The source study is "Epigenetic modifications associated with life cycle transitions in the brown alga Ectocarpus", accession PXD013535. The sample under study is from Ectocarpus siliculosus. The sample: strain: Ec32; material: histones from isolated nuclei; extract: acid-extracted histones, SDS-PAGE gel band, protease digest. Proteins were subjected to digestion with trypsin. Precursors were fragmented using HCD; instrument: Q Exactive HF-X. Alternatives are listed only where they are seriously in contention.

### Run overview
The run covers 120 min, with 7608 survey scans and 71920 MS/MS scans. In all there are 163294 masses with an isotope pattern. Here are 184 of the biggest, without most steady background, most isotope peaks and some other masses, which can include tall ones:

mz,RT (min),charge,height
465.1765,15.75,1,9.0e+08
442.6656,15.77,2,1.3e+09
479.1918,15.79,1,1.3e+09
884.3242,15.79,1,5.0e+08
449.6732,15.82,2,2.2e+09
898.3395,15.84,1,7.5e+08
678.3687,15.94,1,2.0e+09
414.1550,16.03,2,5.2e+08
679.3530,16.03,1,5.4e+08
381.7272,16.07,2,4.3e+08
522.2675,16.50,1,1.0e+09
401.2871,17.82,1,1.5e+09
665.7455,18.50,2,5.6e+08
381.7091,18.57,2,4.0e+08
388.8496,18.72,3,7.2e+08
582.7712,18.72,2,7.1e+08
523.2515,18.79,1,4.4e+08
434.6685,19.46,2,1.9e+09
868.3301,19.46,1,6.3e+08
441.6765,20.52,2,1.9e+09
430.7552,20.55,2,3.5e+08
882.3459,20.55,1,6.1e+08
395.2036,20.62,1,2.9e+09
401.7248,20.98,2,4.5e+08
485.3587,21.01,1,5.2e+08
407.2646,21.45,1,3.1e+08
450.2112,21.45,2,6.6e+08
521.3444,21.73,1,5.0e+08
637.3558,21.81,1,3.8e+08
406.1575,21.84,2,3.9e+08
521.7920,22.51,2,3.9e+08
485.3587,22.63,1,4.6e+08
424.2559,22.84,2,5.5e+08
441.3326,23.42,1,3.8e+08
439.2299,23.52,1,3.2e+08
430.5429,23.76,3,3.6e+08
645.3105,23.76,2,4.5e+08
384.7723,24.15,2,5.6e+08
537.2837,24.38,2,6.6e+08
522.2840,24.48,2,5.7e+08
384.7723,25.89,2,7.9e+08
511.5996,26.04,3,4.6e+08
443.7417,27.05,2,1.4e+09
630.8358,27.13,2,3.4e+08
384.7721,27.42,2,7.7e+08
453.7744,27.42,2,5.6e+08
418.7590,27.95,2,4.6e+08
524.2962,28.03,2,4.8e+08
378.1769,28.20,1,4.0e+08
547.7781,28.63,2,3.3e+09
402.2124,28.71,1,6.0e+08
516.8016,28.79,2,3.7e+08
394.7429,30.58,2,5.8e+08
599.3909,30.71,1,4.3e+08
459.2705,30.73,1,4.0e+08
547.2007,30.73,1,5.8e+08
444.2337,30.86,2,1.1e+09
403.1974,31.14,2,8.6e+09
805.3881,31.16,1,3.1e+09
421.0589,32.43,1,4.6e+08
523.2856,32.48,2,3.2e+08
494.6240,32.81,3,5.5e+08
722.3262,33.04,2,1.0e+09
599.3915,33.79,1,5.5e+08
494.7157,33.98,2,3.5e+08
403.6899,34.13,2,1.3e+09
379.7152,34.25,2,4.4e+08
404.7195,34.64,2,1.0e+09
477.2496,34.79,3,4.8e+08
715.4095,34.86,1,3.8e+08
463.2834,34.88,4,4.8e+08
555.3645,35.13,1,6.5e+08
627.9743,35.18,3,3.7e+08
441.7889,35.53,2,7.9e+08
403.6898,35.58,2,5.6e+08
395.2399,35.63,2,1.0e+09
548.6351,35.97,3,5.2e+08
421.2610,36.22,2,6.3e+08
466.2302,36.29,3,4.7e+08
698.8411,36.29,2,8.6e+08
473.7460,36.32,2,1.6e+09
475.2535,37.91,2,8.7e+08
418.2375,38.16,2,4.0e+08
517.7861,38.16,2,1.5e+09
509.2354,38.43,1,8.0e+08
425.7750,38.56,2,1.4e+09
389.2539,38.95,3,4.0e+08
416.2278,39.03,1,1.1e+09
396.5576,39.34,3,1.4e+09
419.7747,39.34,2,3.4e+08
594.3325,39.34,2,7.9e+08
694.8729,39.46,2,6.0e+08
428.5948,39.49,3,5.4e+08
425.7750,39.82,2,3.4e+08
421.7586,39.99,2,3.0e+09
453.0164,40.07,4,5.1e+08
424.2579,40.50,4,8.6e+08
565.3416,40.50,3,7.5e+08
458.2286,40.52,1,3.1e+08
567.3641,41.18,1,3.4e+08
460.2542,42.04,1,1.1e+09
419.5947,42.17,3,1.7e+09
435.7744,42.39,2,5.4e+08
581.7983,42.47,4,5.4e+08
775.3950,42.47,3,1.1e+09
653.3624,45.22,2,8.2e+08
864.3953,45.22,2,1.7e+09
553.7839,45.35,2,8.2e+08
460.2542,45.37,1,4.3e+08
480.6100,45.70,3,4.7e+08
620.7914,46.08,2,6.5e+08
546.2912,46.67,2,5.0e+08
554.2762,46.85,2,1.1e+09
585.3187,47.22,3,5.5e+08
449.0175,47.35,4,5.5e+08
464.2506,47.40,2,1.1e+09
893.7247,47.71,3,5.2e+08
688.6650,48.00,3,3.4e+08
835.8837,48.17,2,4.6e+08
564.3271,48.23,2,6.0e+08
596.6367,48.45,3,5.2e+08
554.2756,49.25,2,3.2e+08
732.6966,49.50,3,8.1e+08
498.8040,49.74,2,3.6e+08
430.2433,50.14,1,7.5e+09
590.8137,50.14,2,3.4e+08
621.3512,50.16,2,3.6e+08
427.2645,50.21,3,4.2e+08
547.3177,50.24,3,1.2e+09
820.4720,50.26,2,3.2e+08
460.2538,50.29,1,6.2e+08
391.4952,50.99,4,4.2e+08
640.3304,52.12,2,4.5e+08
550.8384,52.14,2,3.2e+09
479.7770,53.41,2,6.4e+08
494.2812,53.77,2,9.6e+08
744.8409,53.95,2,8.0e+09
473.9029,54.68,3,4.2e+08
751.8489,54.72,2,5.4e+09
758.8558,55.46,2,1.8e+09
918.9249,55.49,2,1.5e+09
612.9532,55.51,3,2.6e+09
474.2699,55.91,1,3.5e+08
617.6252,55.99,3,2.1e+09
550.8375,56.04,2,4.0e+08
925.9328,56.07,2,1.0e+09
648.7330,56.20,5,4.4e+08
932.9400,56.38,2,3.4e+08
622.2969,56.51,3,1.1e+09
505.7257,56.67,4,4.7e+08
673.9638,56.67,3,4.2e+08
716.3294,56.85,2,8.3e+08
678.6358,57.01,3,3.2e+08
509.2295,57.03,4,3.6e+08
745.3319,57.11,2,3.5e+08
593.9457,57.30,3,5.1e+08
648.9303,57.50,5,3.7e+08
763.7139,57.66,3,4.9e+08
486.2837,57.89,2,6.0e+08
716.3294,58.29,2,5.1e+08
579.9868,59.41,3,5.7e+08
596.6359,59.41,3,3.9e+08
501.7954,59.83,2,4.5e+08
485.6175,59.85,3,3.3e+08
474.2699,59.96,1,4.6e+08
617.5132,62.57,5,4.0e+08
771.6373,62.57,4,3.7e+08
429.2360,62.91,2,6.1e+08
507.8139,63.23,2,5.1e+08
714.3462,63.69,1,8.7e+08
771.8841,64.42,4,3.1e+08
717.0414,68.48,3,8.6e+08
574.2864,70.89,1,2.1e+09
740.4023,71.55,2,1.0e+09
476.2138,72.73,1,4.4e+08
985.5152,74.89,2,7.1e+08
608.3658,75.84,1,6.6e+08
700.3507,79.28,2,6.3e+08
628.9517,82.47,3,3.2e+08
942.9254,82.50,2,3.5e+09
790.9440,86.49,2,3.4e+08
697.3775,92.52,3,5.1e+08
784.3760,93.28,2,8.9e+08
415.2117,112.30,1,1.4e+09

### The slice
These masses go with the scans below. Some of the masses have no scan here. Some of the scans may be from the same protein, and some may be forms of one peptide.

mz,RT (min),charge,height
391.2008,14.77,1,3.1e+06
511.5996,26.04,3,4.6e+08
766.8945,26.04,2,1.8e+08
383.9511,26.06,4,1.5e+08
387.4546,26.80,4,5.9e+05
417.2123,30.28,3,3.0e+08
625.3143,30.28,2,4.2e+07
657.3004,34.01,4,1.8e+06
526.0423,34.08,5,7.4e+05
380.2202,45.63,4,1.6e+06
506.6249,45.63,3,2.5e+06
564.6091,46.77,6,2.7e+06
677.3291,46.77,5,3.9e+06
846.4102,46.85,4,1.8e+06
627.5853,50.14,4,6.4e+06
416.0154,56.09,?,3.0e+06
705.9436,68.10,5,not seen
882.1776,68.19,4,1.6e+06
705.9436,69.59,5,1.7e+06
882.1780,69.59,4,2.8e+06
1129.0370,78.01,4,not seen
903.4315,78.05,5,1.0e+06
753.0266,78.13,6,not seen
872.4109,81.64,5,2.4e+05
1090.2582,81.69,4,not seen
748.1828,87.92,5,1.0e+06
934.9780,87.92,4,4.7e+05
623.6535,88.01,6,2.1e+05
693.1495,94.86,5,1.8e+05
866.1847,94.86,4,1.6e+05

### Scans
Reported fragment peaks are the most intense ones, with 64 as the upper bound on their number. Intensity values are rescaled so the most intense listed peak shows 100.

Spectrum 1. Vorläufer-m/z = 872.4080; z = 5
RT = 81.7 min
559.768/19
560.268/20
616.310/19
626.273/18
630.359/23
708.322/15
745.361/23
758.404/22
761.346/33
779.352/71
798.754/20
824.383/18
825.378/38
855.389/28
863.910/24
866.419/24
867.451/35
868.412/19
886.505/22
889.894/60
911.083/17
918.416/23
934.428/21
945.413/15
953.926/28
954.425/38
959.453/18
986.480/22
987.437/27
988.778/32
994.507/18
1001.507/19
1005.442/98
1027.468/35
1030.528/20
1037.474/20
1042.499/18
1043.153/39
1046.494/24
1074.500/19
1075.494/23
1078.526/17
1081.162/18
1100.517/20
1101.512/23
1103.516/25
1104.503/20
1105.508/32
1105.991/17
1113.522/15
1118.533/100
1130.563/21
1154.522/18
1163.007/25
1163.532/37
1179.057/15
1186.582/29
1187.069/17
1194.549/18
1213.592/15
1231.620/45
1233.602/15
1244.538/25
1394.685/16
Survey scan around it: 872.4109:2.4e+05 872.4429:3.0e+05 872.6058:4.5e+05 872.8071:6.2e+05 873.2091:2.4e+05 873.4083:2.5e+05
Potential peptides:
1. HPYFYAPELLYYANKYN[+0.9840]GVFQEC[+57.0215]C[+57.0215]QAEDKGAC[+57.0215]LLPK - 0.85
2. HPYFYAPELLYYAN[+0.9840]KYNGVFQEC[+57.0215]C[+57.0215]QAEDKGAC[+57.0215]LLPK - 0.05
Positional isomers that this scan does not fully resolve.
From: Albumin (ALB, P02769, Bos taurus), a common contaminant
Peak labels (first sequence): 1118.53 is b9 | 1005.44 is b8 | 779.35 is b6 | 889.89 is y15++ | 1231.62 is b10 | 1043.15 is y26+++ | 825.38 is y14++ | 954.43 is y16++ iso1 | 1027.47 is y17++ | 761.35 is b6-H2O | 988.78 is y25+++ | 1105.51 is y19++ | 953.93 is y16++ | 987.44 is b8-H2O | 1244.54 is y21++ | 1103.52 is b18++ | 1163.01 is y20++ | 1101.51 is b9-H2O iso1 | 630.36 is y5 | 745.36 is y13++ | 886.51 is y8 | 934.43 is y24+++ | 560.27 is b9++ iso1 | 1100.52 is b9-H2O | 616.31 is b10++ | 559.77 is b9++ | 1154.52 is y20-NH3++ | 1394.69 is b11 | 708.32 is b5 | 945.41 is y16-NH3++ | 1213.59 is b10-H2O

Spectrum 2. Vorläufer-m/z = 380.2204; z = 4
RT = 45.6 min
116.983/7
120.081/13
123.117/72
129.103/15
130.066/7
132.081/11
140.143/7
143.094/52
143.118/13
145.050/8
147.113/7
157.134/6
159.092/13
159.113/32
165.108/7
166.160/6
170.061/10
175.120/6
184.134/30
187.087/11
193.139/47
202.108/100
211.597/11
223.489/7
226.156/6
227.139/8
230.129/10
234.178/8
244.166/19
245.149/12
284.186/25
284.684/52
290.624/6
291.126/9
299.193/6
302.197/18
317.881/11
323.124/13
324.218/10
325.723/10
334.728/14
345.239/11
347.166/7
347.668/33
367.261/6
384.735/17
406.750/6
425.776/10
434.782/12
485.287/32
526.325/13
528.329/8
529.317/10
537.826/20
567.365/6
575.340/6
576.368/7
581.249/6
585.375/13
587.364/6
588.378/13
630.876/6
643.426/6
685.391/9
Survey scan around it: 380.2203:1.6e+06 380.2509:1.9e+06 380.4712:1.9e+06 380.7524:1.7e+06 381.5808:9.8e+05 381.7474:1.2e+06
Potential peptides:
1. AWSVARLSQKFPK - 0.90
From: Albumin (ALB, P02769, Bos taurus), a common contaminant
Peak labels: 537.83 is y9++ | 244.17 is y2 | 129.10 is y1-H2O | 159.09 is imm. W | 120.08 is imm. F | 529.32 is y9-NH3++ | 230.13 is a2 | 227.14 is y2-NH3 | 147.11 is y1 | 587.36 is y10++ | 226.16 is y2-H2O | 630.88 is y11++

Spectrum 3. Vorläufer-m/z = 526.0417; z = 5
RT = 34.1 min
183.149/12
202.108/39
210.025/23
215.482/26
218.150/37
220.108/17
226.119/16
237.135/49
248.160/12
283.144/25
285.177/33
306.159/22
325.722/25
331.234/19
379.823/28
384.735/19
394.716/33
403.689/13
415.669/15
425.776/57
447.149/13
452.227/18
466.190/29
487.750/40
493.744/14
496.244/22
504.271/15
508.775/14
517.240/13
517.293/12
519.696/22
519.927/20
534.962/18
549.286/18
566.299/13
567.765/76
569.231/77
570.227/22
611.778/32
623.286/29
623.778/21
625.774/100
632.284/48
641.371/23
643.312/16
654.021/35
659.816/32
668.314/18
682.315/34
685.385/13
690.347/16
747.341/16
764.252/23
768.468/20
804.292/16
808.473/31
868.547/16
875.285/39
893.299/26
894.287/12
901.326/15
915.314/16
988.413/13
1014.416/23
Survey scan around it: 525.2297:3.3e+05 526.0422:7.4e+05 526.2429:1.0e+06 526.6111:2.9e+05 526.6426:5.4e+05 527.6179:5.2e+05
Potential peptides:
1. VHK[+14.0157]EC[+57.0215]C[+57.0215]HGDLLEC[+57.0215]ADDRADLAK - 0.99
From: Albumin (ALB, P02769, Bos taurus), a common contaminant
Peak labels: 625.77 is b10++ | 569.23 is b9++ | 567.77 is y10++ | 237.14 is b2 | 632.28 is y11++ | 487.75 is y9++ | 218.15 is y2 | 682.32 is b11++ | 394.72 is y7++ | 379.82 is b9+++ | 331.23 is y3 | 452.23 is y8++ | 668.31 is b5 | 517.29 is y5

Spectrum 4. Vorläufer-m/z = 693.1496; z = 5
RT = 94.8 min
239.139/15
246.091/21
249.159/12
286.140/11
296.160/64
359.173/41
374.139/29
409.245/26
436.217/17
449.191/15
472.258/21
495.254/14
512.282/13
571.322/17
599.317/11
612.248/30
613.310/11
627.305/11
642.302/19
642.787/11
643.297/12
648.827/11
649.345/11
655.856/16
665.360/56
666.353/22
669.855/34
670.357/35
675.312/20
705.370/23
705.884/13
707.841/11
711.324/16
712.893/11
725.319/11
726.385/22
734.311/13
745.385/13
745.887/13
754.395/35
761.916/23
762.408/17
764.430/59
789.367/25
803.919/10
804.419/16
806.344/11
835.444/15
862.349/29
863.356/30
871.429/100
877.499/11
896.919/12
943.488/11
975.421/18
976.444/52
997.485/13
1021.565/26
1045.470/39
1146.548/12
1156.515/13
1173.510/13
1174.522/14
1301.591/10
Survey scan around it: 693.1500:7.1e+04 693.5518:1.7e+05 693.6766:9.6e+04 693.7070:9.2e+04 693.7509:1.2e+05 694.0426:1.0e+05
Potential peptides:
1. DLGEEHFKGLVLIAFSQYLQQC[+71.0371]PFDEHVK - 0.40
From: Albumin (ALB, P02769, Bos taurus), a common contaminant, if the peptide is right
Peak labels: 871.43 is y7 | 1045.47 is y8 | 670.36 is b12++ iso1 | 669.86 is b12++ | 789.37 is y12++ | 761.92 is b14++ | 642.30 is y10-H2O++ | 436.22 is y7++ | 835.44 is b15++ | 495.25 is y4-NH3 | 512.28 is y4 | 1156.52 is y9-NH3 | 896.92 is y14++ | 627.31 is y5 | 286.14 is b3 | 725.32 is PFDEHV internal | 642.79 is y10-NH3++ | 707.84 is y11++ | 613.31 is b11++ | 1301.59 is y10

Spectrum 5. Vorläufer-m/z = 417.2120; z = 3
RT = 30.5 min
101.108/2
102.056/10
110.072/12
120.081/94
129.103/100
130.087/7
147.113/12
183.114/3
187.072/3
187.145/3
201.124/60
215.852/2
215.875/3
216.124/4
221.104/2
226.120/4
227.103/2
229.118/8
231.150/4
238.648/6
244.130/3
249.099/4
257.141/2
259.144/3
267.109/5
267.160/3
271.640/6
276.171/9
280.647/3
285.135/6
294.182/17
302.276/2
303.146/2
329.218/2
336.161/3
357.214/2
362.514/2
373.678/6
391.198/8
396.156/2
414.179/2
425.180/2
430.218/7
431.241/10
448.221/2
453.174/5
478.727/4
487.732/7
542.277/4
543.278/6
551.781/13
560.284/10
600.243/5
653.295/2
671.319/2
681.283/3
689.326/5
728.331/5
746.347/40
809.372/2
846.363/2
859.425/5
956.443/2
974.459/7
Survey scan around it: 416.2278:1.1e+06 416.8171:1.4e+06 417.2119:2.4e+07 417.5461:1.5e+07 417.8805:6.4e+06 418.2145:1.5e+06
Potential peptides:
1. FKDLGEEHFK - 0.99
From: Albumin (ALB, P02769, Bos taurus), a common contaminant
Peak labels: 129.10 is y1-H2O | 120.08 is imm. F | 201.12 is DL-CO internal | 746.35 is y6 | 294.18 is y2 | 551.78 is y9++ | 110.07 is imm. H | 147.11 is y1 | 102.06 is imm. E | 431.24 is y3 | 560.28 is y4 | 276.17 is b2 | 391.20 is b3 | 229.12 is DL internal | 130.09 is y1-NH3 | 487.73 is y8++ | 430.22 is y7++ | 974.46 is y8 | 285.14 is HF internal | 271.64 is y4-H2O++ | 373.68 is y6++ | 689.33 is y5 | 453.17 is GEEH internal | 728.33 is y6-H2O | 267.11 is EH internal | 859.43 is y7 | 478.73 is b8++ | 542.28 is y4-H2O | 216.12 is y3++ | 249.10 is EH-H2O internal | 244.13 is b4-NH3++ | 336.16 is y5-H2O++ | 259.14 is b2-NH3 | 187.07 is GE internal | 280.65 is y4++ | 956.44 is b8 | 357.21 is KDL internal | 414.18 is EHF internal | 257.14 is HF-CO internal | 101.11 is imm. K | 671.32 is y5-H2O

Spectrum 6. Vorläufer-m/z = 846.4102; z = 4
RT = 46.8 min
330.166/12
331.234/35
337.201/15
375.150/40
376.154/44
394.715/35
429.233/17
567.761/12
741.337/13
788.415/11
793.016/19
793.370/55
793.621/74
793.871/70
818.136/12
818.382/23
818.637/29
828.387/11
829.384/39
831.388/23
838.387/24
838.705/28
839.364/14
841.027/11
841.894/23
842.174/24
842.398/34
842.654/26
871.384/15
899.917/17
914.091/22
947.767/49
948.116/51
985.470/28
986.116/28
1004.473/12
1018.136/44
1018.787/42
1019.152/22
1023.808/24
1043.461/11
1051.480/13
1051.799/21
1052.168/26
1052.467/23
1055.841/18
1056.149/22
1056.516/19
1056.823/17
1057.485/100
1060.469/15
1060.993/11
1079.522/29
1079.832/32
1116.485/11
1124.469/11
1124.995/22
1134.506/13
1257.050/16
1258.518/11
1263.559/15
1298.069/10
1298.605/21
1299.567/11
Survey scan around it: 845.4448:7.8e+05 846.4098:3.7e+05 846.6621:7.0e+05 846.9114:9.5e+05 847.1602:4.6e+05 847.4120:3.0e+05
Against scan 3, this peptide measures about 756.44 Da heavier. Shared peaks include that scan's y3, y7++ and y10++.
Potential peptides:
1. LVTDLTKVHKEC[+57.0215]C[+57.0215]HGDLLEC[+57.0215]ADDRADLAK - 0.99
From: Albumin (ALB, P02769, Bos taurus), a common contaminant
Peak labels: 1057.49 is y27+++ | 793.62 is y27++++ iso1 | 793.87 is y14-H2O++ | 793.37 is y27++++ | 947.77 is y24+++ | 1018.14 is b26+++ | 394.72 is y7++ | 331.23 is y3 | 818.64 is y28++++ iso2 | 1079.52 is b28+++ | 985.47 is y25+++ | 1023.81 is y26+++ | 831.39 is y15++ | 818.38 is y28++++ iso1 | 841.89 is precursor-H2O++++ | 914.09 is y23+++ | 1055.84 is b27+++ | 429.23 is b4 | 899.92 is y16++ | 1257.05 is y21++ | 337.20 is y6++ | 1263.56 is y11 | 871.38 is y22+++ | 1134.51 is y10 | 567.76 is y10++ | 330.17 is TDL internal | 818.14 is y28++++ | 1124.47 is y19++ | 788.42 is y7 | 1298.07 is y22-NH3++

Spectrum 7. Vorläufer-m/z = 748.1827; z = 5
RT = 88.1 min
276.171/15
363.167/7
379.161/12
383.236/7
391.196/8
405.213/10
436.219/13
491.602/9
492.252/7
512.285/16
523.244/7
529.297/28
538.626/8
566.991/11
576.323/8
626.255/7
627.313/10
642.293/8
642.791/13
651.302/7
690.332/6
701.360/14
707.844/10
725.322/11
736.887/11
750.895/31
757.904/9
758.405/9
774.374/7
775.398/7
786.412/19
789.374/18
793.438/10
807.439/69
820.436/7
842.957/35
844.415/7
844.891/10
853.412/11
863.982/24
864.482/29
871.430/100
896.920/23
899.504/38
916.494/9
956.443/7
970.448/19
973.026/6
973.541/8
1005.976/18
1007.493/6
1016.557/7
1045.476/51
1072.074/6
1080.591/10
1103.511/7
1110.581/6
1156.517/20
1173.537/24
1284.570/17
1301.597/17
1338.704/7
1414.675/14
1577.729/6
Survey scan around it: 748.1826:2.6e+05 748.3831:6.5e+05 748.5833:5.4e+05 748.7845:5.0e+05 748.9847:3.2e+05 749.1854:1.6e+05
Potential peptides:
1. FKDLGEEHFKGLVLIAFSQYLQQC[+57.0215]PFDEHVK[+14.0157] - 0.50
2. FKDLGEEHFKGLVLIAFSQYLQQC[+57.0215]PFD[+14.0157]EHVK - 0.45
Positional isomers that this scan does not fully resolve.
From: Albumin (ALB, P02769, Bos taurus), a common contaminant
Peak labels (first sequence): 807.44 is b14++ | 1045.48 is y8 | 899.50 is b16++ | 750.90 is b13++ | 864.48 is b15++ iso1 | 863.98 is b15++ | 1173.54 is y9 | 896.92 is y14++ | 1156.52 is y9-NH3 | 970.45 is y15++ | 789.37 is y12++ | 1005.98 is y16++ | 1284.57 is y10-NH3 | 1301.60 is y10 | 276.17 is b2 | 1414.68 is y11 | 701.36 is b12++ | 642.79 is y10-NH3++ | 379.16 is SQY internal | 853.41 is y13++ | 725.32 is PFDEHV internal | 405.21 is QYL internal | 844.89 is y13-NH3++ | 1080.59 is b19++ | 707.84 is y11++ | 642.29 is y10-H2O++ | 538.63 is b14+++ | 576.32 is b15+++ | 391.20 is b3 | 626.26 is PFDEH internal | 1016.56 is b18++ | 1103.51 is b9 | 523.24 is y8++ | 651.30 is y10++ | 363.17 is FSQ internal | 956.44 is b8 | 973.03 is b17++ | 1577.73 is y12 | 1072.07 is b19-NH3++

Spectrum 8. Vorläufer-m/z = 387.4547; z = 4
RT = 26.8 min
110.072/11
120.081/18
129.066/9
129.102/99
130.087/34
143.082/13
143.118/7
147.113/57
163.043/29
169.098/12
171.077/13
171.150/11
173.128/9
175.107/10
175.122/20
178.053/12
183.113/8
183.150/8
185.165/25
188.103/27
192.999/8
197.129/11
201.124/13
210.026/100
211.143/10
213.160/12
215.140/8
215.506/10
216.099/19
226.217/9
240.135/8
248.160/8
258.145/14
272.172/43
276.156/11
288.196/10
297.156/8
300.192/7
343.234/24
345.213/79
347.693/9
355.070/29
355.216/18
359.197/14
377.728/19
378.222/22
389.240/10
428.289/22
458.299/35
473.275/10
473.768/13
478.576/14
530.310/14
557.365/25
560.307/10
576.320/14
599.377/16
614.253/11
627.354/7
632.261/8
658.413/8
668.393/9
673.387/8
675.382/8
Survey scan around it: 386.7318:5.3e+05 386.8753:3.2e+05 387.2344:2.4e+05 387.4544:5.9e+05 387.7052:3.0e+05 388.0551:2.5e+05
Potential peptides:
1. LKEC[+71.0371]C[+57.0215]DKPLLEK - 0.35
From: Albumin (ALB, P02769, Bos taurus), a common contaminant, if the peptide is right
Peak labels: 129.10 is y1-H2O | 147.11 is y1 | 130.09 is y1-NH3 | 343.23 is a3 | 599.38 is y5 | 478.58 is y11+++ | 258.15 is y2-H2O | 276.16 is y2 | 389.24 is y3 | 300.19 is y5++

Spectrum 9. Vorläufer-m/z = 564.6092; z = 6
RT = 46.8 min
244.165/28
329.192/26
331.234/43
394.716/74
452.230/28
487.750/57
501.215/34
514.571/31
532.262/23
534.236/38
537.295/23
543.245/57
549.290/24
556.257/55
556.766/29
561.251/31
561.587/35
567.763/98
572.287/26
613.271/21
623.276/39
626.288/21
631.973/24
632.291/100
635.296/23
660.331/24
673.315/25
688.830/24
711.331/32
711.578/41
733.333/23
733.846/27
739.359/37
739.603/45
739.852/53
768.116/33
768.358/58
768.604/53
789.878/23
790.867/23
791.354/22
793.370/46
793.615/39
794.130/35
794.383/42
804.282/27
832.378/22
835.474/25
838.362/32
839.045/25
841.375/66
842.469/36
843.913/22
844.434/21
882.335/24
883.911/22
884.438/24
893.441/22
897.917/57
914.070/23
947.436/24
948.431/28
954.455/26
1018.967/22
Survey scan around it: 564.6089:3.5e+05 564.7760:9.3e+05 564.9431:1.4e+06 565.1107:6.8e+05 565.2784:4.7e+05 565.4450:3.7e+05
The same neutral mass as scan 6, at another charge and at about the same time. Shared peaks include that scan's y3, y7++ and y10++.
Potential peptides:
1. LVTDLTKVHKEC[+57.0215]C[+57.0215]HGDLLEC[+57.0215]ADDRADLAK - 0.90
From: Albumin (ALB, P02769, Bos taurus), a common contaminant
Peak labels: 632.29 is y11++ | 567.76 is y10++ | 394.72 is y7++ | 487.75 is y9++ | 331.23 is y3 | 794.38 is y14-NH3++ | 623.28 is y11-H2O++ | 838.36 is y21+++ | 452.23 is y8++ | 631.97 is b16+++ | 688.83 is y12++ | 947.44 is b16++

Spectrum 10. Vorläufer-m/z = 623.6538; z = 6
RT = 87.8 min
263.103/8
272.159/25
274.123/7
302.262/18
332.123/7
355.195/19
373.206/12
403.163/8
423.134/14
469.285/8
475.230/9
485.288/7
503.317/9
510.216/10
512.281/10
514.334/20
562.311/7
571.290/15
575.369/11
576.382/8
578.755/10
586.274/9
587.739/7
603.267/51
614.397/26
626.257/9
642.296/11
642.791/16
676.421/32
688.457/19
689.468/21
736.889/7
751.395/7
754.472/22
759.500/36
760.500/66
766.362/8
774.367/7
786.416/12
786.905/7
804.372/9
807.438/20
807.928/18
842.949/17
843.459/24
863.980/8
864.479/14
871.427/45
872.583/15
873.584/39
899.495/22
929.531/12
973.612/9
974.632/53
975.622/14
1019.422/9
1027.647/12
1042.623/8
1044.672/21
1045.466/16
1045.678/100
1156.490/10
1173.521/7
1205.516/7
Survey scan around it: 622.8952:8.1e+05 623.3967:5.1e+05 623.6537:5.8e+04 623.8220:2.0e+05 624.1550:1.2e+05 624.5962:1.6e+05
Potential peptides:
1. FKDLGEEHFKGLVLIAFSQYLQQC[+71.0371]PFDEHVK - 0.40
From: Albumin (ALB, P02769, Bos taurus), a common contaminant, if the peptide is right
Peak labels: 871.43 is y7 | 899.50 is b16++ | 807.44 is b14++ | 642.79 is y10-NH3++ | 1045.47 is y8 | 864.48 is b15++ iso1 | 642.30 is y10-H2O++ | 512.28 is y4 | 1156.49 is y9-NH3 | 578.76 is y9-NH3++ | 863.98 is b15++ | 774.37 is y6 | 1173.52 is y9

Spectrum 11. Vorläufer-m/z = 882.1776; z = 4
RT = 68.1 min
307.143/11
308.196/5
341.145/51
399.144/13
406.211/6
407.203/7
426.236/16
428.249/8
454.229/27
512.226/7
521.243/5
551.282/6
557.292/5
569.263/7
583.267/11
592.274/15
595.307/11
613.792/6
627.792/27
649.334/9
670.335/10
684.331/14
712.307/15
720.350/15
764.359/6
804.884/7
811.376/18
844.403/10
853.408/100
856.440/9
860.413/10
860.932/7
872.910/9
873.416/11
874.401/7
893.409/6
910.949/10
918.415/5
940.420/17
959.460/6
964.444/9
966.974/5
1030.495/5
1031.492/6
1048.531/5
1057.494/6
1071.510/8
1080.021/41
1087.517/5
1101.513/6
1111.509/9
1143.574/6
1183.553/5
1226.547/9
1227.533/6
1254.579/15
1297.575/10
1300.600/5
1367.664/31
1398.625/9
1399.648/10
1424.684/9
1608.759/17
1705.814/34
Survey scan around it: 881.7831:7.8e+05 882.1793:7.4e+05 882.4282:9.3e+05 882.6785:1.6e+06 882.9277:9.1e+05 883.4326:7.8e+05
Potential peptides:
1. SHC[+57.0215]IAE[+14.0157]VEKDAIPENLPPLTADFAEDKDVC[+57.0215]K - 0.95
From: Albumin (ALB, P02769, Bos taurus), a common contaminant
Peak labels: 853.41 is y15++ | 341.15 is PEN internal | 1080.02 is y19++ | 1705.81 is y15 | 1367.66 is b12 | 627.79 is b11++ | 454.23 is IPEN internal | 811.38 is b7 | 940.42 is b8 | 1608.76 is y14 | 720.35 is y19+++ | 1254.58 is b11 | 592.27 is b10++ | 712.31 is b6 | 684.33 is b12++ | 595.31 is PPLTAD internal | 583.27 is b10-H2O++ | 307.14 is y2 | 910.95 is b16++ | 844.40 is y15-H2O++ | 1297.58 is y11 | 649.33 is y5 | 964.44 is y8 | 1111.51 is y9 | 1398.63 is y12 | 1226.55 is y10 | 428.25 is KDAI internal | 1071.51 is y19-NH3++ | 804.88 is y14++ | 406.21 is y3 | 551.28 is PENLP internal | 893.41 is y7 | 1031.49 is y18++ | 764.36 is y6 | 521.24 is y4 | 966.97 is y17++ | 308.20 is LPP internal | 1183.55 is b10

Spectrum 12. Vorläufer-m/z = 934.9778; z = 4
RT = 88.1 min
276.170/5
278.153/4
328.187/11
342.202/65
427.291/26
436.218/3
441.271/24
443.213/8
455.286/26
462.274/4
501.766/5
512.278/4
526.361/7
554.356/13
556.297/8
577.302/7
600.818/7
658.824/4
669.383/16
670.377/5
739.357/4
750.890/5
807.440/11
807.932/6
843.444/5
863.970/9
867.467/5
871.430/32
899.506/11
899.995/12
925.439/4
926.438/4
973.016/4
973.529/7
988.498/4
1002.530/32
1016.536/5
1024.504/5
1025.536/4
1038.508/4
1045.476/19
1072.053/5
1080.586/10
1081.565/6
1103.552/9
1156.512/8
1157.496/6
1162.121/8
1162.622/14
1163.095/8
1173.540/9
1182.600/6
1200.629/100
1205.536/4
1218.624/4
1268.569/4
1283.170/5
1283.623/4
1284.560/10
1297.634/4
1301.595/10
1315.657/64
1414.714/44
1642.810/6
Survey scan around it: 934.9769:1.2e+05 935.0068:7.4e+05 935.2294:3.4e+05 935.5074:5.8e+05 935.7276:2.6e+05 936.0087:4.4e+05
Potential peptides:
1. FKDLGEEHFKGLVLIAFSQYLQQC[+71.0371]PFDEHVK - 0.90
From: Albumin (ALB, P02769, Bos taurus), a common contaminant
Peak labels: 871.43 is y7 | 1045.48 is y8 | 1162.62 is b20++ iso1 | 807.44 is b14++ | 899.51 is b16++ | 1301.60 is y10 | 1080.59 is b19++ | 1284.56 is y10-NH3 | 1173.54 is y9 | 863.97 is b15++ | 1156.51 is y9-NH3 | 1162.12 is b20++ | 276.17 is b2 | 1016.54 is b18++ | 750.89 is b13++ | 1072.05 is b19-NH3++ | 973.02 is b17++ | 512.28 is y4 | 988.50 is b25+++ | 436.22 is y7++

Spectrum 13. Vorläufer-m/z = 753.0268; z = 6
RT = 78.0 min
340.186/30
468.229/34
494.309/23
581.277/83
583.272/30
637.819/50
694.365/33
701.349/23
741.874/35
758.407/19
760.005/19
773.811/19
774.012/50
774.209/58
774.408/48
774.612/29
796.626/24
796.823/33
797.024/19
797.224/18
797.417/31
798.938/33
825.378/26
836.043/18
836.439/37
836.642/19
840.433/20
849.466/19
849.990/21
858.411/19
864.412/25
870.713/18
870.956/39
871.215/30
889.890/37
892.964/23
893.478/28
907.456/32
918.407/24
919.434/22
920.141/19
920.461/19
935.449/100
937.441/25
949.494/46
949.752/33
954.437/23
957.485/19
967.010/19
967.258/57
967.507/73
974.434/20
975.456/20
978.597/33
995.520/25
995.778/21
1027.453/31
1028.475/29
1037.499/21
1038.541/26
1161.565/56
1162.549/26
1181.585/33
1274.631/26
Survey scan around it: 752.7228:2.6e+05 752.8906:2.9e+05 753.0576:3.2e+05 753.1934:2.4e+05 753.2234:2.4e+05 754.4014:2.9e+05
Compared with scan 1, this peptide measures about 155.11 Da heavier. Recurring here: scan 1's y14++, y15++ and y17++.
Potential peptides:
1. RHPYFYAPELLYYANKYNGVFQEC[+57.0215]C[+57.0215]QAEDKGAC[+57.0215]LLPK - 0.90
From: Albumin (ALB, P02769, Bos taurus), a common contaminant
Peak labels: 935.45 is b7 | 581.28 is b9++ | 1161.57 is b9 | 637.82 is b10++ | 889.89 is y15++ | 468.23 is b7++ | 694.37 is b11++ | 907.46 is a7 | 1027.45 is y17++ | 340.19 is PEL internal | 825.38 is y14++ | 1274.63 is b10 | 864.41 is b6 | 701.35 is b5

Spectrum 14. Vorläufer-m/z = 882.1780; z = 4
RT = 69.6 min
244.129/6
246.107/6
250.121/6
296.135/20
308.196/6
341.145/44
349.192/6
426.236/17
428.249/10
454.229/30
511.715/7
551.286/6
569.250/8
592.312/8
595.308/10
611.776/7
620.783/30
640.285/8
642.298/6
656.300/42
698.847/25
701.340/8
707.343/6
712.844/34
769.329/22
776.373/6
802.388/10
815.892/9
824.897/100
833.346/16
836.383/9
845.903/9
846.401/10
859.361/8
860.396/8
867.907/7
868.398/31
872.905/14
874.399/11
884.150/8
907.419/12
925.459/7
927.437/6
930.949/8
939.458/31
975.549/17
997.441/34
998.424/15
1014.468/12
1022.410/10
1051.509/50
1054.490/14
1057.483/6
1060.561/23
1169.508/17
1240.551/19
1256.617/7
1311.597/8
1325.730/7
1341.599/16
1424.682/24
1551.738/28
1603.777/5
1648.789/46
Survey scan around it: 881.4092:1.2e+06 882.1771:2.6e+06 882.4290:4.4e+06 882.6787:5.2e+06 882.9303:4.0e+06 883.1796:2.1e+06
Potential peptides:
1. SHC[+57.0215]IAEVEKDAIPENLPPLTADFAEDK[+14.0157]DVC[+57.0215]K - 0.55
From: Albumin (ALB, P02769, Bos taurus), a common contaminant, if the peptide is right
Peak labels: 656.30 is y11++ | 620.78 is b11++ | 1551.74 is b28-H2O++ | 1240.55 is b11 | 1169.51 is b10 | 1054.49 is b9 | 907.42 is y7 | 1311.60 is y11 | 569.25 is b5 | 611.78 is b11-H2O++

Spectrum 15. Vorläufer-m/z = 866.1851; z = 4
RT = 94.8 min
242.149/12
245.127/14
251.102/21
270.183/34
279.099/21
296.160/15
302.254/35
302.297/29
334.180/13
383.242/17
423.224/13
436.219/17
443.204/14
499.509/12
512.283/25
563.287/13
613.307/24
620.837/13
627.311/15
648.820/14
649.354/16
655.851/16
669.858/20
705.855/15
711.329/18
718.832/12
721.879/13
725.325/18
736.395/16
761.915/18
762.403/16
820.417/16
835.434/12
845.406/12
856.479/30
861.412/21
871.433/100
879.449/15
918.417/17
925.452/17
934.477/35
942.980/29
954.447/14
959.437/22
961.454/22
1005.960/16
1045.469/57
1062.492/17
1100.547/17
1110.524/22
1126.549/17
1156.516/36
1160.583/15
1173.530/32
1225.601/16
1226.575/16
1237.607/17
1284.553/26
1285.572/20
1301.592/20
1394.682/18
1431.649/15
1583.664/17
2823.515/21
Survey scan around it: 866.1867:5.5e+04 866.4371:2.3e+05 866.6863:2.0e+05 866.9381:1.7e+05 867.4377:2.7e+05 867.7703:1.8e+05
Potential peptides:
1. DLGEEHFKGLVLIAFSQYLQQC[+71.0371]PFDEHVK - 0.40
From: Albumin (ALB, P02769, Bos taurus), a common contaminant, if the peptide is right
Peak labels: 871.43 is y7 | 1045.47 is y8 | 1156.52 is y9-NH3 | 934.48 is b17-NH3++ | 270.18 is GLV internal | 1173.53 is y9 | 942.98 is b17++ | 1284.55 is y10-NH3 | 512.28 is y4 | 613.31 is b11++ | 1110.52 is y18-NH3++ | 961.45 is y15-H2O++ | 669.86 is b12++ | 1301.59 is y10 | 761.92 is b14++ | 725.33 is PFDEHV internal | 1126.55 is b10 | 383.24 is y3 | 436.22 is y7++ | 1225.60 is b11 | 1005.96 is y16++ | 627.31 is y5 | 245.13 is PF internal | 242.15 is LQ internal

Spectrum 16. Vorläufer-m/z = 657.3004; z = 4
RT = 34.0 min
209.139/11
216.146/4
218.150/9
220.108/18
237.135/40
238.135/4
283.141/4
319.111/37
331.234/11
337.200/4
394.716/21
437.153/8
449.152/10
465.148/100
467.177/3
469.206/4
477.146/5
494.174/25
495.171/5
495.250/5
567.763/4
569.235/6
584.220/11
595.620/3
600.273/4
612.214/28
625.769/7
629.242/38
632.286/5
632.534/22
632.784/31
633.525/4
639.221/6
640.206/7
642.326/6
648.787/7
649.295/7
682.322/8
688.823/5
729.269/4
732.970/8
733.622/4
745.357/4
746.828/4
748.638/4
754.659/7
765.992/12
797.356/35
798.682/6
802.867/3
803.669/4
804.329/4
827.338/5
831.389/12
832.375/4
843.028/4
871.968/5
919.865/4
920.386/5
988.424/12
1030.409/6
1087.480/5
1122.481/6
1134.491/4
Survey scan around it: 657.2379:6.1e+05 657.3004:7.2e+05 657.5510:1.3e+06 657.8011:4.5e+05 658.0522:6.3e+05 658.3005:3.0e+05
Same neutral mass as scan 3, in a different charge state and at about the same time. The peaks in common include scan 3's b9++, b10++, b11++, y2, y3, y7++, y10++ and y11++.
Potential peptides:
1. VHK[+14.0157]EC[+57.0215]C[+57.0215]HGDLLEC[+57.0215]ADDRADLAK - 0.99
From: Albumin (ALB, P02769, Bos taurus), a common contaminant
Peak labels: 237.14 is b2 | 797.36 is y20+++ | 632.78 is y21++++ iso1 | 632.53 is y21++++ | 394.72 is y7++ | 831.39 is y15++ | 765.99 is b19+++ | 331.23 is y3 | 209.14 is a2 | 218.15 is y2 | 682.32 is b11++ | 625.77 is b10++ | 569.24 is b9++ | 632.29 is y11++ | 688.82 is y12++ | 803.67 is b20+++ | 745.36 is y13++ | 600.27 is y16+++ | 567.76 is y10++ | 337.20 is y6++ | 746.83 is b12++ | 843.03 is y21+++ | 802.87 is y14++

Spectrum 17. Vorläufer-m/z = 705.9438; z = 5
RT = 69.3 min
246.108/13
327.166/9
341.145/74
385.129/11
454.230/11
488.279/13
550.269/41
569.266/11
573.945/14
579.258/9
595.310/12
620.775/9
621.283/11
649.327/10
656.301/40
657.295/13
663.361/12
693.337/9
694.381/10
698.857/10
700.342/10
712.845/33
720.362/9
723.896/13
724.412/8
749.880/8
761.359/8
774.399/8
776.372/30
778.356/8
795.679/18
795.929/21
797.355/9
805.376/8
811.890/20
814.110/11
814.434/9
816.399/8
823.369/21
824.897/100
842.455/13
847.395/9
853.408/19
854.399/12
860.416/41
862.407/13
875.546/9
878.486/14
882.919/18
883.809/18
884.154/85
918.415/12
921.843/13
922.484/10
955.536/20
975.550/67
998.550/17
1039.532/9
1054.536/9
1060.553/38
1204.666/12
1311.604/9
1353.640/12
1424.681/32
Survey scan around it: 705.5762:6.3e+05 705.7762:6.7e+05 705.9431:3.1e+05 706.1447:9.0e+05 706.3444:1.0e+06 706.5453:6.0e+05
Potential peptides:
1. SHC[+57.0215]IAEVEKDAIPENLPPLTADFAEDK[+14.0157]DVC[+57.0215]K - 0.80
2. SHC[+57.0215]IAEVEKDAIPENLPPLTADFAEDKDVC[+57.0215]K[+14.0157] - 0.05
Positional isomers that this scan does not fully resolve.
From: Albumin (ALB, P02769, Bos taurus), a common contaminant
Peak labels (first sequence): 860.42 is y15++ | 656.30 is y11++ | 811.89 is y14++ | 573.95 is y15+++ | 1353.64 is b12 | 663.36 is y5 | 385.13 is b3 | 797.36 is b7 | 1311.60 is y11 | 847.40 is b15++ | 620.78 is b11++ | 761.36 is y6-NH3

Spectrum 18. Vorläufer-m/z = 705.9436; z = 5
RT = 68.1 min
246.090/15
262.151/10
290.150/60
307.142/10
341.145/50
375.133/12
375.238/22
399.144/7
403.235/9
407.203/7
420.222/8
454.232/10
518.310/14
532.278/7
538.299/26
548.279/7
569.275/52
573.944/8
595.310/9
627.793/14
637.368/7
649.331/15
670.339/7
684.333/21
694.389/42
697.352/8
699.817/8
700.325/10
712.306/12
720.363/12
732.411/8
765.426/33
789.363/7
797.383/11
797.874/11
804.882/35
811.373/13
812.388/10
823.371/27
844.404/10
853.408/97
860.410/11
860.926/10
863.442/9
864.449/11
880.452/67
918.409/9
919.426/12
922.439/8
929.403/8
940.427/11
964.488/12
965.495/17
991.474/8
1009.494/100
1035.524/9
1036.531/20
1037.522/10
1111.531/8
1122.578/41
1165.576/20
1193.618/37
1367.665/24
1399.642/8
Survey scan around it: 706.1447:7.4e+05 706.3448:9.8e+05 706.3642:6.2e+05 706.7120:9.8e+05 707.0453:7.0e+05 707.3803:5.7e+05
Same neutral mass as scan 11, at another charge and at about the same time. Recurring here: that scan's b12, b12++, y2, y5, y9, y14++, y15++ and y19+++.
Potential peptides:
1. SHC[+57.0215]IAE[+14.0157]VEKDAIPENLPPLTADFAEDKDVC[+57.0215]K - 0.75
2. SHC[+57.0215]IAEVEK[+14.0157]DAIPENLPPLTADFAEDKDVC[+57.0215]K - 0.15
Positional isomers that this scan does not fully resolve.
From: Albumin (ALB, P02769, Bos taurus), a common contaminant
Peak labels (first sequence): 853.41 is y15++ | 569.28 is y15+++ | 341.15 is PEN internal | 804.88 is y14++ | 1367.67 is b12 | 684.33 is b12++ | 649.33 is y5 | 627.79 is b11++ | 811.37 is b7 | 712.31 is b6 | 720.36 is y19+++ | 375.13 is DVC[+57.0215] internal | 940.43 is b8 | 797.38 is b14++ | 307.14 is y2 | 700.33 is y12++ iso1 | 454.23 is IPEN internal | 844.40 is y15-H2O++ | 595.31 is PPLTAD internal | 1111.53 is y9 | 699.82 is y12++
Apparently also in the isolation window: FAALEDAGVYISR, charge 2, m/z 706.36; its peaks: 262.15 is y2 | 290.15 is b3 | 375.24 is y3 | 403.24 is b4 | 532.28 is b5 | 538.30 is y4 | 637.37 is y5 | 694.39 is y6 | 765.43 is y7 | 880.45 is y8 | 1009.49 is y9 | 1122.58 is y10 | 1193.62 is y11

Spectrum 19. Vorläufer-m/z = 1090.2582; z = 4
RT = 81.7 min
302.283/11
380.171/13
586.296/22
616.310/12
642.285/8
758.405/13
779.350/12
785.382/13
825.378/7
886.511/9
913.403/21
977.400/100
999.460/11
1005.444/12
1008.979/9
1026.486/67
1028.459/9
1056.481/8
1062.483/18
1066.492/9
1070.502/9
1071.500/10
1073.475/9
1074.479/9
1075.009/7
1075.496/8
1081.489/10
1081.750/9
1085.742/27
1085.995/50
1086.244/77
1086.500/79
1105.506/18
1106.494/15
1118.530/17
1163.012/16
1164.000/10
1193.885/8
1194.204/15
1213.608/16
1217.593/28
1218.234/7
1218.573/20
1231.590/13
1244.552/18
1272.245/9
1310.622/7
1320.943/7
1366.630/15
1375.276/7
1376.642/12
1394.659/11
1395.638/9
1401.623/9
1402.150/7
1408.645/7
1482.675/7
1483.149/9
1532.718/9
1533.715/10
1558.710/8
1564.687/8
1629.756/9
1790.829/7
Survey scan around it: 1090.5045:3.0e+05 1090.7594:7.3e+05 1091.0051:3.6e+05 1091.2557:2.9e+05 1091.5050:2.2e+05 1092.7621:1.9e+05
Same neutral mass as scan 1, at another charge and at about the same time. Shared peaks include scan 1's b9, b10++, b11, y8, y14++, y19++, y20++ and y21++.
Potential peptides:
1. HPYFYAPELLYYANKYN[+0.9840]GVFQEC[+57.0215]C[+57.0215]QAEDKGAC[+57.0215]LLPK - 0.90
From: Albumin (ALB, P02769, Bos taurus), a common contaminant
Peak labels: 1086.50 is precursor-NH3++++ iso2 | 1086.24 is precursor-NH3++++ iso1 | 1086.00 is precursor-NH3++++ | 1217.59 is y31+++ | 1085.74 is precursor-H2O++++ | 1244.55 is y21++ | 1105.51 is y19++ | 1118.53 is b9 | 1163.01 is y20++ | 1213.61 is b10-H2O | 380.17 is b3-H2O | 1231.59 is b10 | 1376.64 is b11-H2O | 616.31 is b10++ | 1005.44 is b8 | 779.35 is b6 | 1394.66 is b11 | 1066.49 is b17-NH3++ | 1008.98 is b16-NH3++ | 886.51 is y8 | 1193.89 is y30+++ | 1320.94 is y33+++ | 1482.68 is y25++ | 1075.01 is b17++ | 825.38 is y14++ | 1375.28 is y34+++

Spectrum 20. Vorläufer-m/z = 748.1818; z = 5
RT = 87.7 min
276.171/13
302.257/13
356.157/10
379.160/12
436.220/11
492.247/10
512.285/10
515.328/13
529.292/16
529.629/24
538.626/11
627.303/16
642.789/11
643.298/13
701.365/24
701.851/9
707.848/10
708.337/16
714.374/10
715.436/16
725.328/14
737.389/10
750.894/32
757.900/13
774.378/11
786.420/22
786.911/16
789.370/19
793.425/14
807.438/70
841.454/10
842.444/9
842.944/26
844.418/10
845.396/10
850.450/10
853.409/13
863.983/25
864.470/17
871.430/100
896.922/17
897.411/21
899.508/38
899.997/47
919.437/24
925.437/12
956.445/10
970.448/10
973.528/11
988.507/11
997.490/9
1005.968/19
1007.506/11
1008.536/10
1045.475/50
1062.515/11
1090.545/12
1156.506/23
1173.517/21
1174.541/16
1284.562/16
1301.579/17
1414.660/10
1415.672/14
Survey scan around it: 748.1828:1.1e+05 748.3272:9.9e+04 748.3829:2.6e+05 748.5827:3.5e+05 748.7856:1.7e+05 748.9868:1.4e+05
Same neutral mass as scan 12, at another charge and at about the same time. A modification may sit on another residue here, which would move the fragments between the two sites. The peaks in common include scan 12's b2, b13++, b14++, b15++, b16++, y8, y9 and y10.
Potential peptides:
1. FKDLGEEHFKGLVLIAFSQYLQQC[+57.0215]PFDEHVK[+14.0157] - 0.75
2. FKDLGEEHFKGLVLIAFSQYLQQC[+57.0215]PFD[+14.0157]EHVK - 0.10
Positional isomers that this scan does not fully resolve.
From: Albumin (ALB, P02769, Bos taurus), a common contaminant
Peak labels (first sequence): 807.44 is b14++ | 1045.48 is y8 | 899.51 is b16++ | 750.89 is b13++ | 863.98 is b15++ | 701.37 is b12++ | 1156.51 is y9-NH3 | 1173.52 is y9 | 789.37 is y12++ | 1005.97 is y16++ | 1301.58 is y10 | 896.92 is y14++ | 1284.56 is y10-NH3 | 1415.67 is y11 iso1 | 725.33 is PFDEHV internal | 276.17 is b2 | 853.41 is y13++ | 379.16 is SQY internal | 538.63 is b14+++ | 642.79 is y10-NH3++ | 1062.52 is y17++ | 970.45 is y15++ | 1414.66 is y11 | 956.45 is b8 | 492.25 is SQYL internal | 707.85 is y11++

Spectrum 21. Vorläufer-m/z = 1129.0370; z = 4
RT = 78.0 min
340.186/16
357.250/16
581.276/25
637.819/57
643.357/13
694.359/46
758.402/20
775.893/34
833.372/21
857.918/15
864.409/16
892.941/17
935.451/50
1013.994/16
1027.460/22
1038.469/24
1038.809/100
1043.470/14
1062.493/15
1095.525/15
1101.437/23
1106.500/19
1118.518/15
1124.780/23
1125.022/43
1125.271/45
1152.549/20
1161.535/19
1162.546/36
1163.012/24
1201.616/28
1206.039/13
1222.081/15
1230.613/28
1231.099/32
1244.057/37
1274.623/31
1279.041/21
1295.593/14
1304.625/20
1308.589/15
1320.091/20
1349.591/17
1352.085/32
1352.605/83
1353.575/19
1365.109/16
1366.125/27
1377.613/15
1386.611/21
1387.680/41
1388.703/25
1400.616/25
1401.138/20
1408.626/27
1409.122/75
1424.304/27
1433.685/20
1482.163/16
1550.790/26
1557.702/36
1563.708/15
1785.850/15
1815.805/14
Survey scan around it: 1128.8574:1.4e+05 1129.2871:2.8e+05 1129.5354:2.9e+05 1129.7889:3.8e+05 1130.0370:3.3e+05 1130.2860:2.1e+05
Same neutral mass as scan 13, in a different charge state and at about the same time. Shared peaks include that scan's b6, b7, b9++, b10, b10++, b11++ and y17++.
Potential peptides:
1. RHPYFYAPELLYYANKYNGVFQEC[+57.0215]C[+57.0215]QAEDKGAC[+57.0215]LLPK - 0.90
From: Albumin (ALB, P02769, Bos taurus), a common contaminant
Peak labels: 637.82 is b10++ | 935.45 is b7 | 694.36 is b11++ | 1125.27 is precursor-NH3++++ iso2 | 1125.02 is precursor-NH3++++ iso1 | 1244.06 is y21++ | 1162.55 is y20++ | 775.89 is b12++ | 1274.62 is b10 | 1201.62 is y11 | 1230.61 is b20++ | 1550.79 is b12 | 581.28 is b9++ | 1124.78 is precursor-NH3++++ | 1027.46 is y17++ | 1152.55 is b18++ | 1161.54 is b9 | 892.94 is b14++ | 357.25 is y3 | 1482.16 is y25++ | 1365.11 is y23++ | 1013.99 is b16++ | 864.41 is b6 | 340.19 is PEL internal | 1563.71 is y26++ | 1095.53 is b17++ | 1222.08 is b20-NH3++

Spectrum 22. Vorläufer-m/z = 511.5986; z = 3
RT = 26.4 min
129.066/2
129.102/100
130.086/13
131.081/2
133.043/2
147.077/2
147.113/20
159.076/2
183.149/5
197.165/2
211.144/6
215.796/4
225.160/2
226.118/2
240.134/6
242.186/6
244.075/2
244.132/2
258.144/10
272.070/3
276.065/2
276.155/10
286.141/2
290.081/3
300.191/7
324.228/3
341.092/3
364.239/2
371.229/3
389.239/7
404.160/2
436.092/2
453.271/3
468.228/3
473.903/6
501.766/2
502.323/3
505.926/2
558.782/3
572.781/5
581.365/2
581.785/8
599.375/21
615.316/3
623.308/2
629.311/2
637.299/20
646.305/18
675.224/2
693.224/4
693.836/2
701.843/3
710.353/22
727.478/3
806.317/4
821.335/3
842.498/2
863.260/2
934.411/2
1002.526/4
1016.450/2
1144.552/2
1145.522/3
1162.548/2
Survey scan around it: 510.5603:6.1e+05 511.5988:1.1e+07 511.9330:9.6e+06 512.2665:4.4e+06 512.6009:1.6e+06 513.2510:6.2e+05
Potential peptides:
1. LKEC[+57.0215]C[+57.0215]DKPLLEK - 0.99
From: Albumin (ALB, P02769, Bos taurus), a common contaminant
Peak labels: 129.10 is y1-H2O | 710.35 is y11++ | 599.38 is y5 | 147.11 is y1 | 637.30 is y10-H2O++ | 646.31 is y10++ | 130.09 is y1-NH3 | 258.14 is y2-H2O | 276.16 is y2 | 581.79 is y9++ | 300.19 is y5++ | 389.24 is y3 | 242.19 is b2 | 473.90 is y11+++ | 211.14 is PL internal | 572.78 is b9++ | 183.15 is PL-CO internal | 806.32 is b6 | 1002.53 is y8 | 290.08 is EC[+57.0215] internal | 371.23 is b3 | 1145.52 is y9-NH3 | 453.27 is PLLE internal | 324.23 is PLL internal | 701.84 is y11-NH3++ | 502.32 is y4 | 272.07 is EC[+57.0215]-H2O internal | 581.37 is y5-H2O | 934.41 is b7 | 133.04 is imm. C(cam) | 501.77 is y8++ | 842.50 is y7 | 225.16 is b2-NH3 | 436.09 is C[+57.0215]C[+57.0215]D internal | 505.93 is precursor-NH3+++ | 404.16 is C[+57.0215]DK internal | 693.84 is b11++ | 1144.55 is b9 | 364.24 is y6++ | 276.07 is C[+57.0215]D internal

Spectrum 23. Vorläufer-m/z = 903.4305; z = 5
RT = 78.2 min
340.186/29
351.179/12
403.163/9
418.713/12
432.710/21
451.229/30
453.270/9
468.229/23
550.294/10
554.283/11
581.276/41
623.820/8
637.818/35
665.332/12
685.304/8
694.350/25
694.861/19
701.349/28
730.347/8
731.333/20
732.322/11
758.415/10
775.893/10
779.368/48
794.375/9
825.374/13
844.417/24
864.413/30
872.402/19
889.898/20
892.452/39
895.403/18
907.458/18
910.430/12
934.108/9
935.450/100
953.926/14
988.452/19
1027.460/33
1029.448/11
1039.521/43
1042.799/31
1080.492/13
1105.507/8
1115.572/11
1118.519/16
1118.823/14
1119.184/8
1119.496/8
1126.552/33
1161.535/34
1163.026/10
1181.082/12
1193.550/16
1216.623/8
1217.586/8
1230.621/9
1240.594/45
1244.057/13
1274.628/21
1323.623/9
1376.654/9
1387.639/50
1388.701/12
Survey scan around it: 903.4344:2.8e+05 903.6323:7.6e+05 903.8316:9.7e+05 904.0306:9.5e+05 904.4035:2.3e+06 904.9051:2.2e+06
The same neutral mass as scan 13, in a different charge state and at about the same time. Shared peaks include that scan's b7++, b9++, b10, b10++, b11++, y14++, y15++ and y17++.
Potential peptides:
1. RHPYFYAPELLYYANKYNGVFQEC[+57.0215]C[+57.0215]QAEDKGAC[+57.0215]LLPK - 0.99
From: Albumin (ALB, P02769, Bos taurus), a common contaminant
Peak labels: 935.45 is b7 | 581.28 is b9++ | 637.82 is b10++ | 1161.54 is b9 | 1027.46 is y17++ | 1042.80 is y26+++ | 864.41 is b6 | 340.19 is PEL internal | 701.35 is b5 | 694.35 is b11++ | 468.23 is b7++ | 432.71 is b6++ | 1274.63 is b10 | 889.90 is y15++ | 988.45 is y25+++ | 872.40 is y22+++ | 907.46 is a7 | 1193.55 is y30+++ | 953.93 is y16++ | 1080.49 is y27+++ | 825.37 is y14++ | 1244.06 is y21++ | 1181.08 is b19++ | 351.18 is b5++ | 910.43 is y23+++ | 554.28 is b4 | 775.89 is b12++ | 758.42 is y7 | 453.27 is PELL internal | 1230.62 is b20++ | 934.11 is y24+++ | 685.30 is y17+++ | 1105.51 is y19++

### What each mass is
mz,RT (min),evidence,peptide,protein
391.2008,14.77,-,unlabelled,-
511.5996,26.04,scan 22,LKEC[+57.0215]C[+57.0215]DKPLLEK,"ALB of Bos taurus, a contaminant"
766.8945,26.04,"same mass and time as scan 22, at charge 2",LKEC[+57.0215]C[+57.0215]DKPLLEK,"ALB of Bos taurus, a contaminant"
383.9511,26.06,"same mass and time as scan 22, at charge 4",LKEC[+57.0215]C[+57.0215]DKPLLEK,"ALB of Bos taurus, a contaminant"
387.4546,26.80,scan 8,LKEC[+71.0371]C[+57.0215]DKPLLEK (only a guess),"ALB of Bos taurus, a contaminant, if the peptide is right"
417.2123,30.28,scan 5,FKDLGEEHFK,"ALB of Bos taurus, a contaminant"
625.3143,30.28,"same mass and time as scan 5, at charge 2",FKDLGEEHFK,"ALB of Bos taurus, a contaminant"
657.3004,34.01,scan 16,VHK[+14.0157]EC[+57.0215]C[+57.0215]HGDLLEC[+57.0215]ADDRADLAK,"ALB of Bos taurus, a contaminant"
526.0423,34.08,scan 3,VHK[+14.0157]EC[+57.0215]C[+57.0215]HGDLLEC[+57.0215]ADDRADLAK,"ALB of Bos taurus, a contaminant"
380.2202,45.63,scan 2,AWSVARLSQKFPK,"ALB of Bos taurus, a contaminant"
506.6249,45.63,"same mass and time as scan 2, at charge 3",AWSVARLSQKFPK,"ALB of Bos taurus, a contaminant"
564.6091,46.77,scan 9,LVTDLTKVHKEC[+57.0215]C[+57.0215]HGDLLEC[+57.0215]ADDRADLAK,"ALB of Bos taurus, a contaminant"
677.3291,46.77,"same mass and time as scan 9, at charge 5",LVTDLTKVHKEC[+57.0215]C[+57.0215]HGDLLEC[+57.0215]ADDRADLAK,"ALB of Bos taurus, a contaminant"
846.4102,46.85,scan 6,LVTDLTKVHKEC[+57.0215]C[+57.0215]HGDLLEC[+57.0215]ADDRADLAK,"ALB of Bos taurus, a contaminant"
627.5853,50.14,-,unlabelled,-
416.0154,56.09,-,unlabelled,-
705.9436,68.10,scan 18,SHC[+57.0215]IAE[+14.0157]VEKDAIPENLPPLTADFAEDKDVC[+57.0215]K (site uncertain),"ALB of Bos taurus, a contaminant"
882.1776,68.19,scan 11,SHC[+57.0215]IAE[+14.0157]VEKDAIPENLPPLTADFAEDKDVC[+57.0215]K,"ALB of Bos taurus, a contaminant"
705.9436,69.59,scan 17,SHC[+57.0215]IAEVEKDAIPENLPPLTADFAEDK[+14.0157]DVC[+57.0215]K (site uncertain),"ALB of Bos taurus, a contaminant"
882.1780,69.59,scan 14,SHC[+57.0215]IAEVEKDAIPENLPPLTADFAEDK[+14.0157]DVC[+57.0215]K (uncertain),"ALB of Bos taurus, a contaminant, if the peptide is right"
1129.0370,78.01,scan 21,RHPYFYAPELLYYANKYNGVFQEC[+57.0215]C[+57.0215]QAEDKGAC[+57.0215]LLPK,"ALB of Bos taurus, a contaminant"
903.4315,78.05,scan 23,RHPYFYAPELLYYANKYNGVFQEC[+57.0215]C[+57.0215]QAEDKGAC[+57.0215]LLPK,"ALB of Bos taurus, a contaminant"
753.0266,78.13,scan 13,RHPYFYAPELLYYANKYNGVFQEC[+57.0215]C[+57.0215]QAEDKGAC[+57.0215]LLPK,"ALB of Bos taurus, a contaminant"
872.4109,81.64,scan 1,HPYFYAPELLYYANKYN[+0.9840]GVFQEC[+57.0215]C[+57.0215]QAEDKGAC[+57.0215]LLPK (site uncertain),"ALB of Bos taurus, a contaminant"
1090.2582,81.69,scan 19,HPYFYAPELLYYANKYN[+0.9840]GVFQEC[+57.0215]C[+57.0215]QAEDKGAC[+57.0215]LLPK,"ALB of Bos taurus, a contaminant"
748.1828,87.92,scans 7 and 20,FKDLGEEHFKGLVLIAFSQYLQQC[+57.0215]PFDEHVK[+14.0157] (site uncertain),"ALB of Bos taurus, a contaminant"
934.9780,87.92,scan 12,FKDLGEEHFKGLVLIAFSQYLQQC[+71.0371]PFDEHVK,"ALB of Bos taurus, a contaminant"
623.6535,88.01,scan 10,FKDLGEEHFKGLVLIAFSQYLQQC[+71.0371]PFDEHVK (only a guess),"ALB of Bos taurus, a contaminant, if the peptide is right"
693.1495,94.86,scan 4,DLGEEHFKGLVLIAFSQYLQQC[+71.0371]PFDEHVK (only a guess),"ALB of Bos taurus, a contaminant, if the peptide is right"
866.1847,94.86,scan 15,DLGEEHFKGLVLIAFSQYLQQC[+71.0371]PFDEHVK (only a guess),"ALB of Bos taurus, a contaminant, if the peptide is right"

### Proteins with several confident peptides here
- Scans 1, 2, 3, 5, 6, 7, 9, 11, 12, 13, 16, 17, 18, 19, 20, 21, 22 and 23: 9 peptides of Albumin (ALB, P02769, Bos taurus), a common contaminant. These scans cover residues 35-65, 168-204, 236-248, 257-285 and 298-340 of its 607 residues. Scans 4, 8, 10, 14 and 15 may belong here too.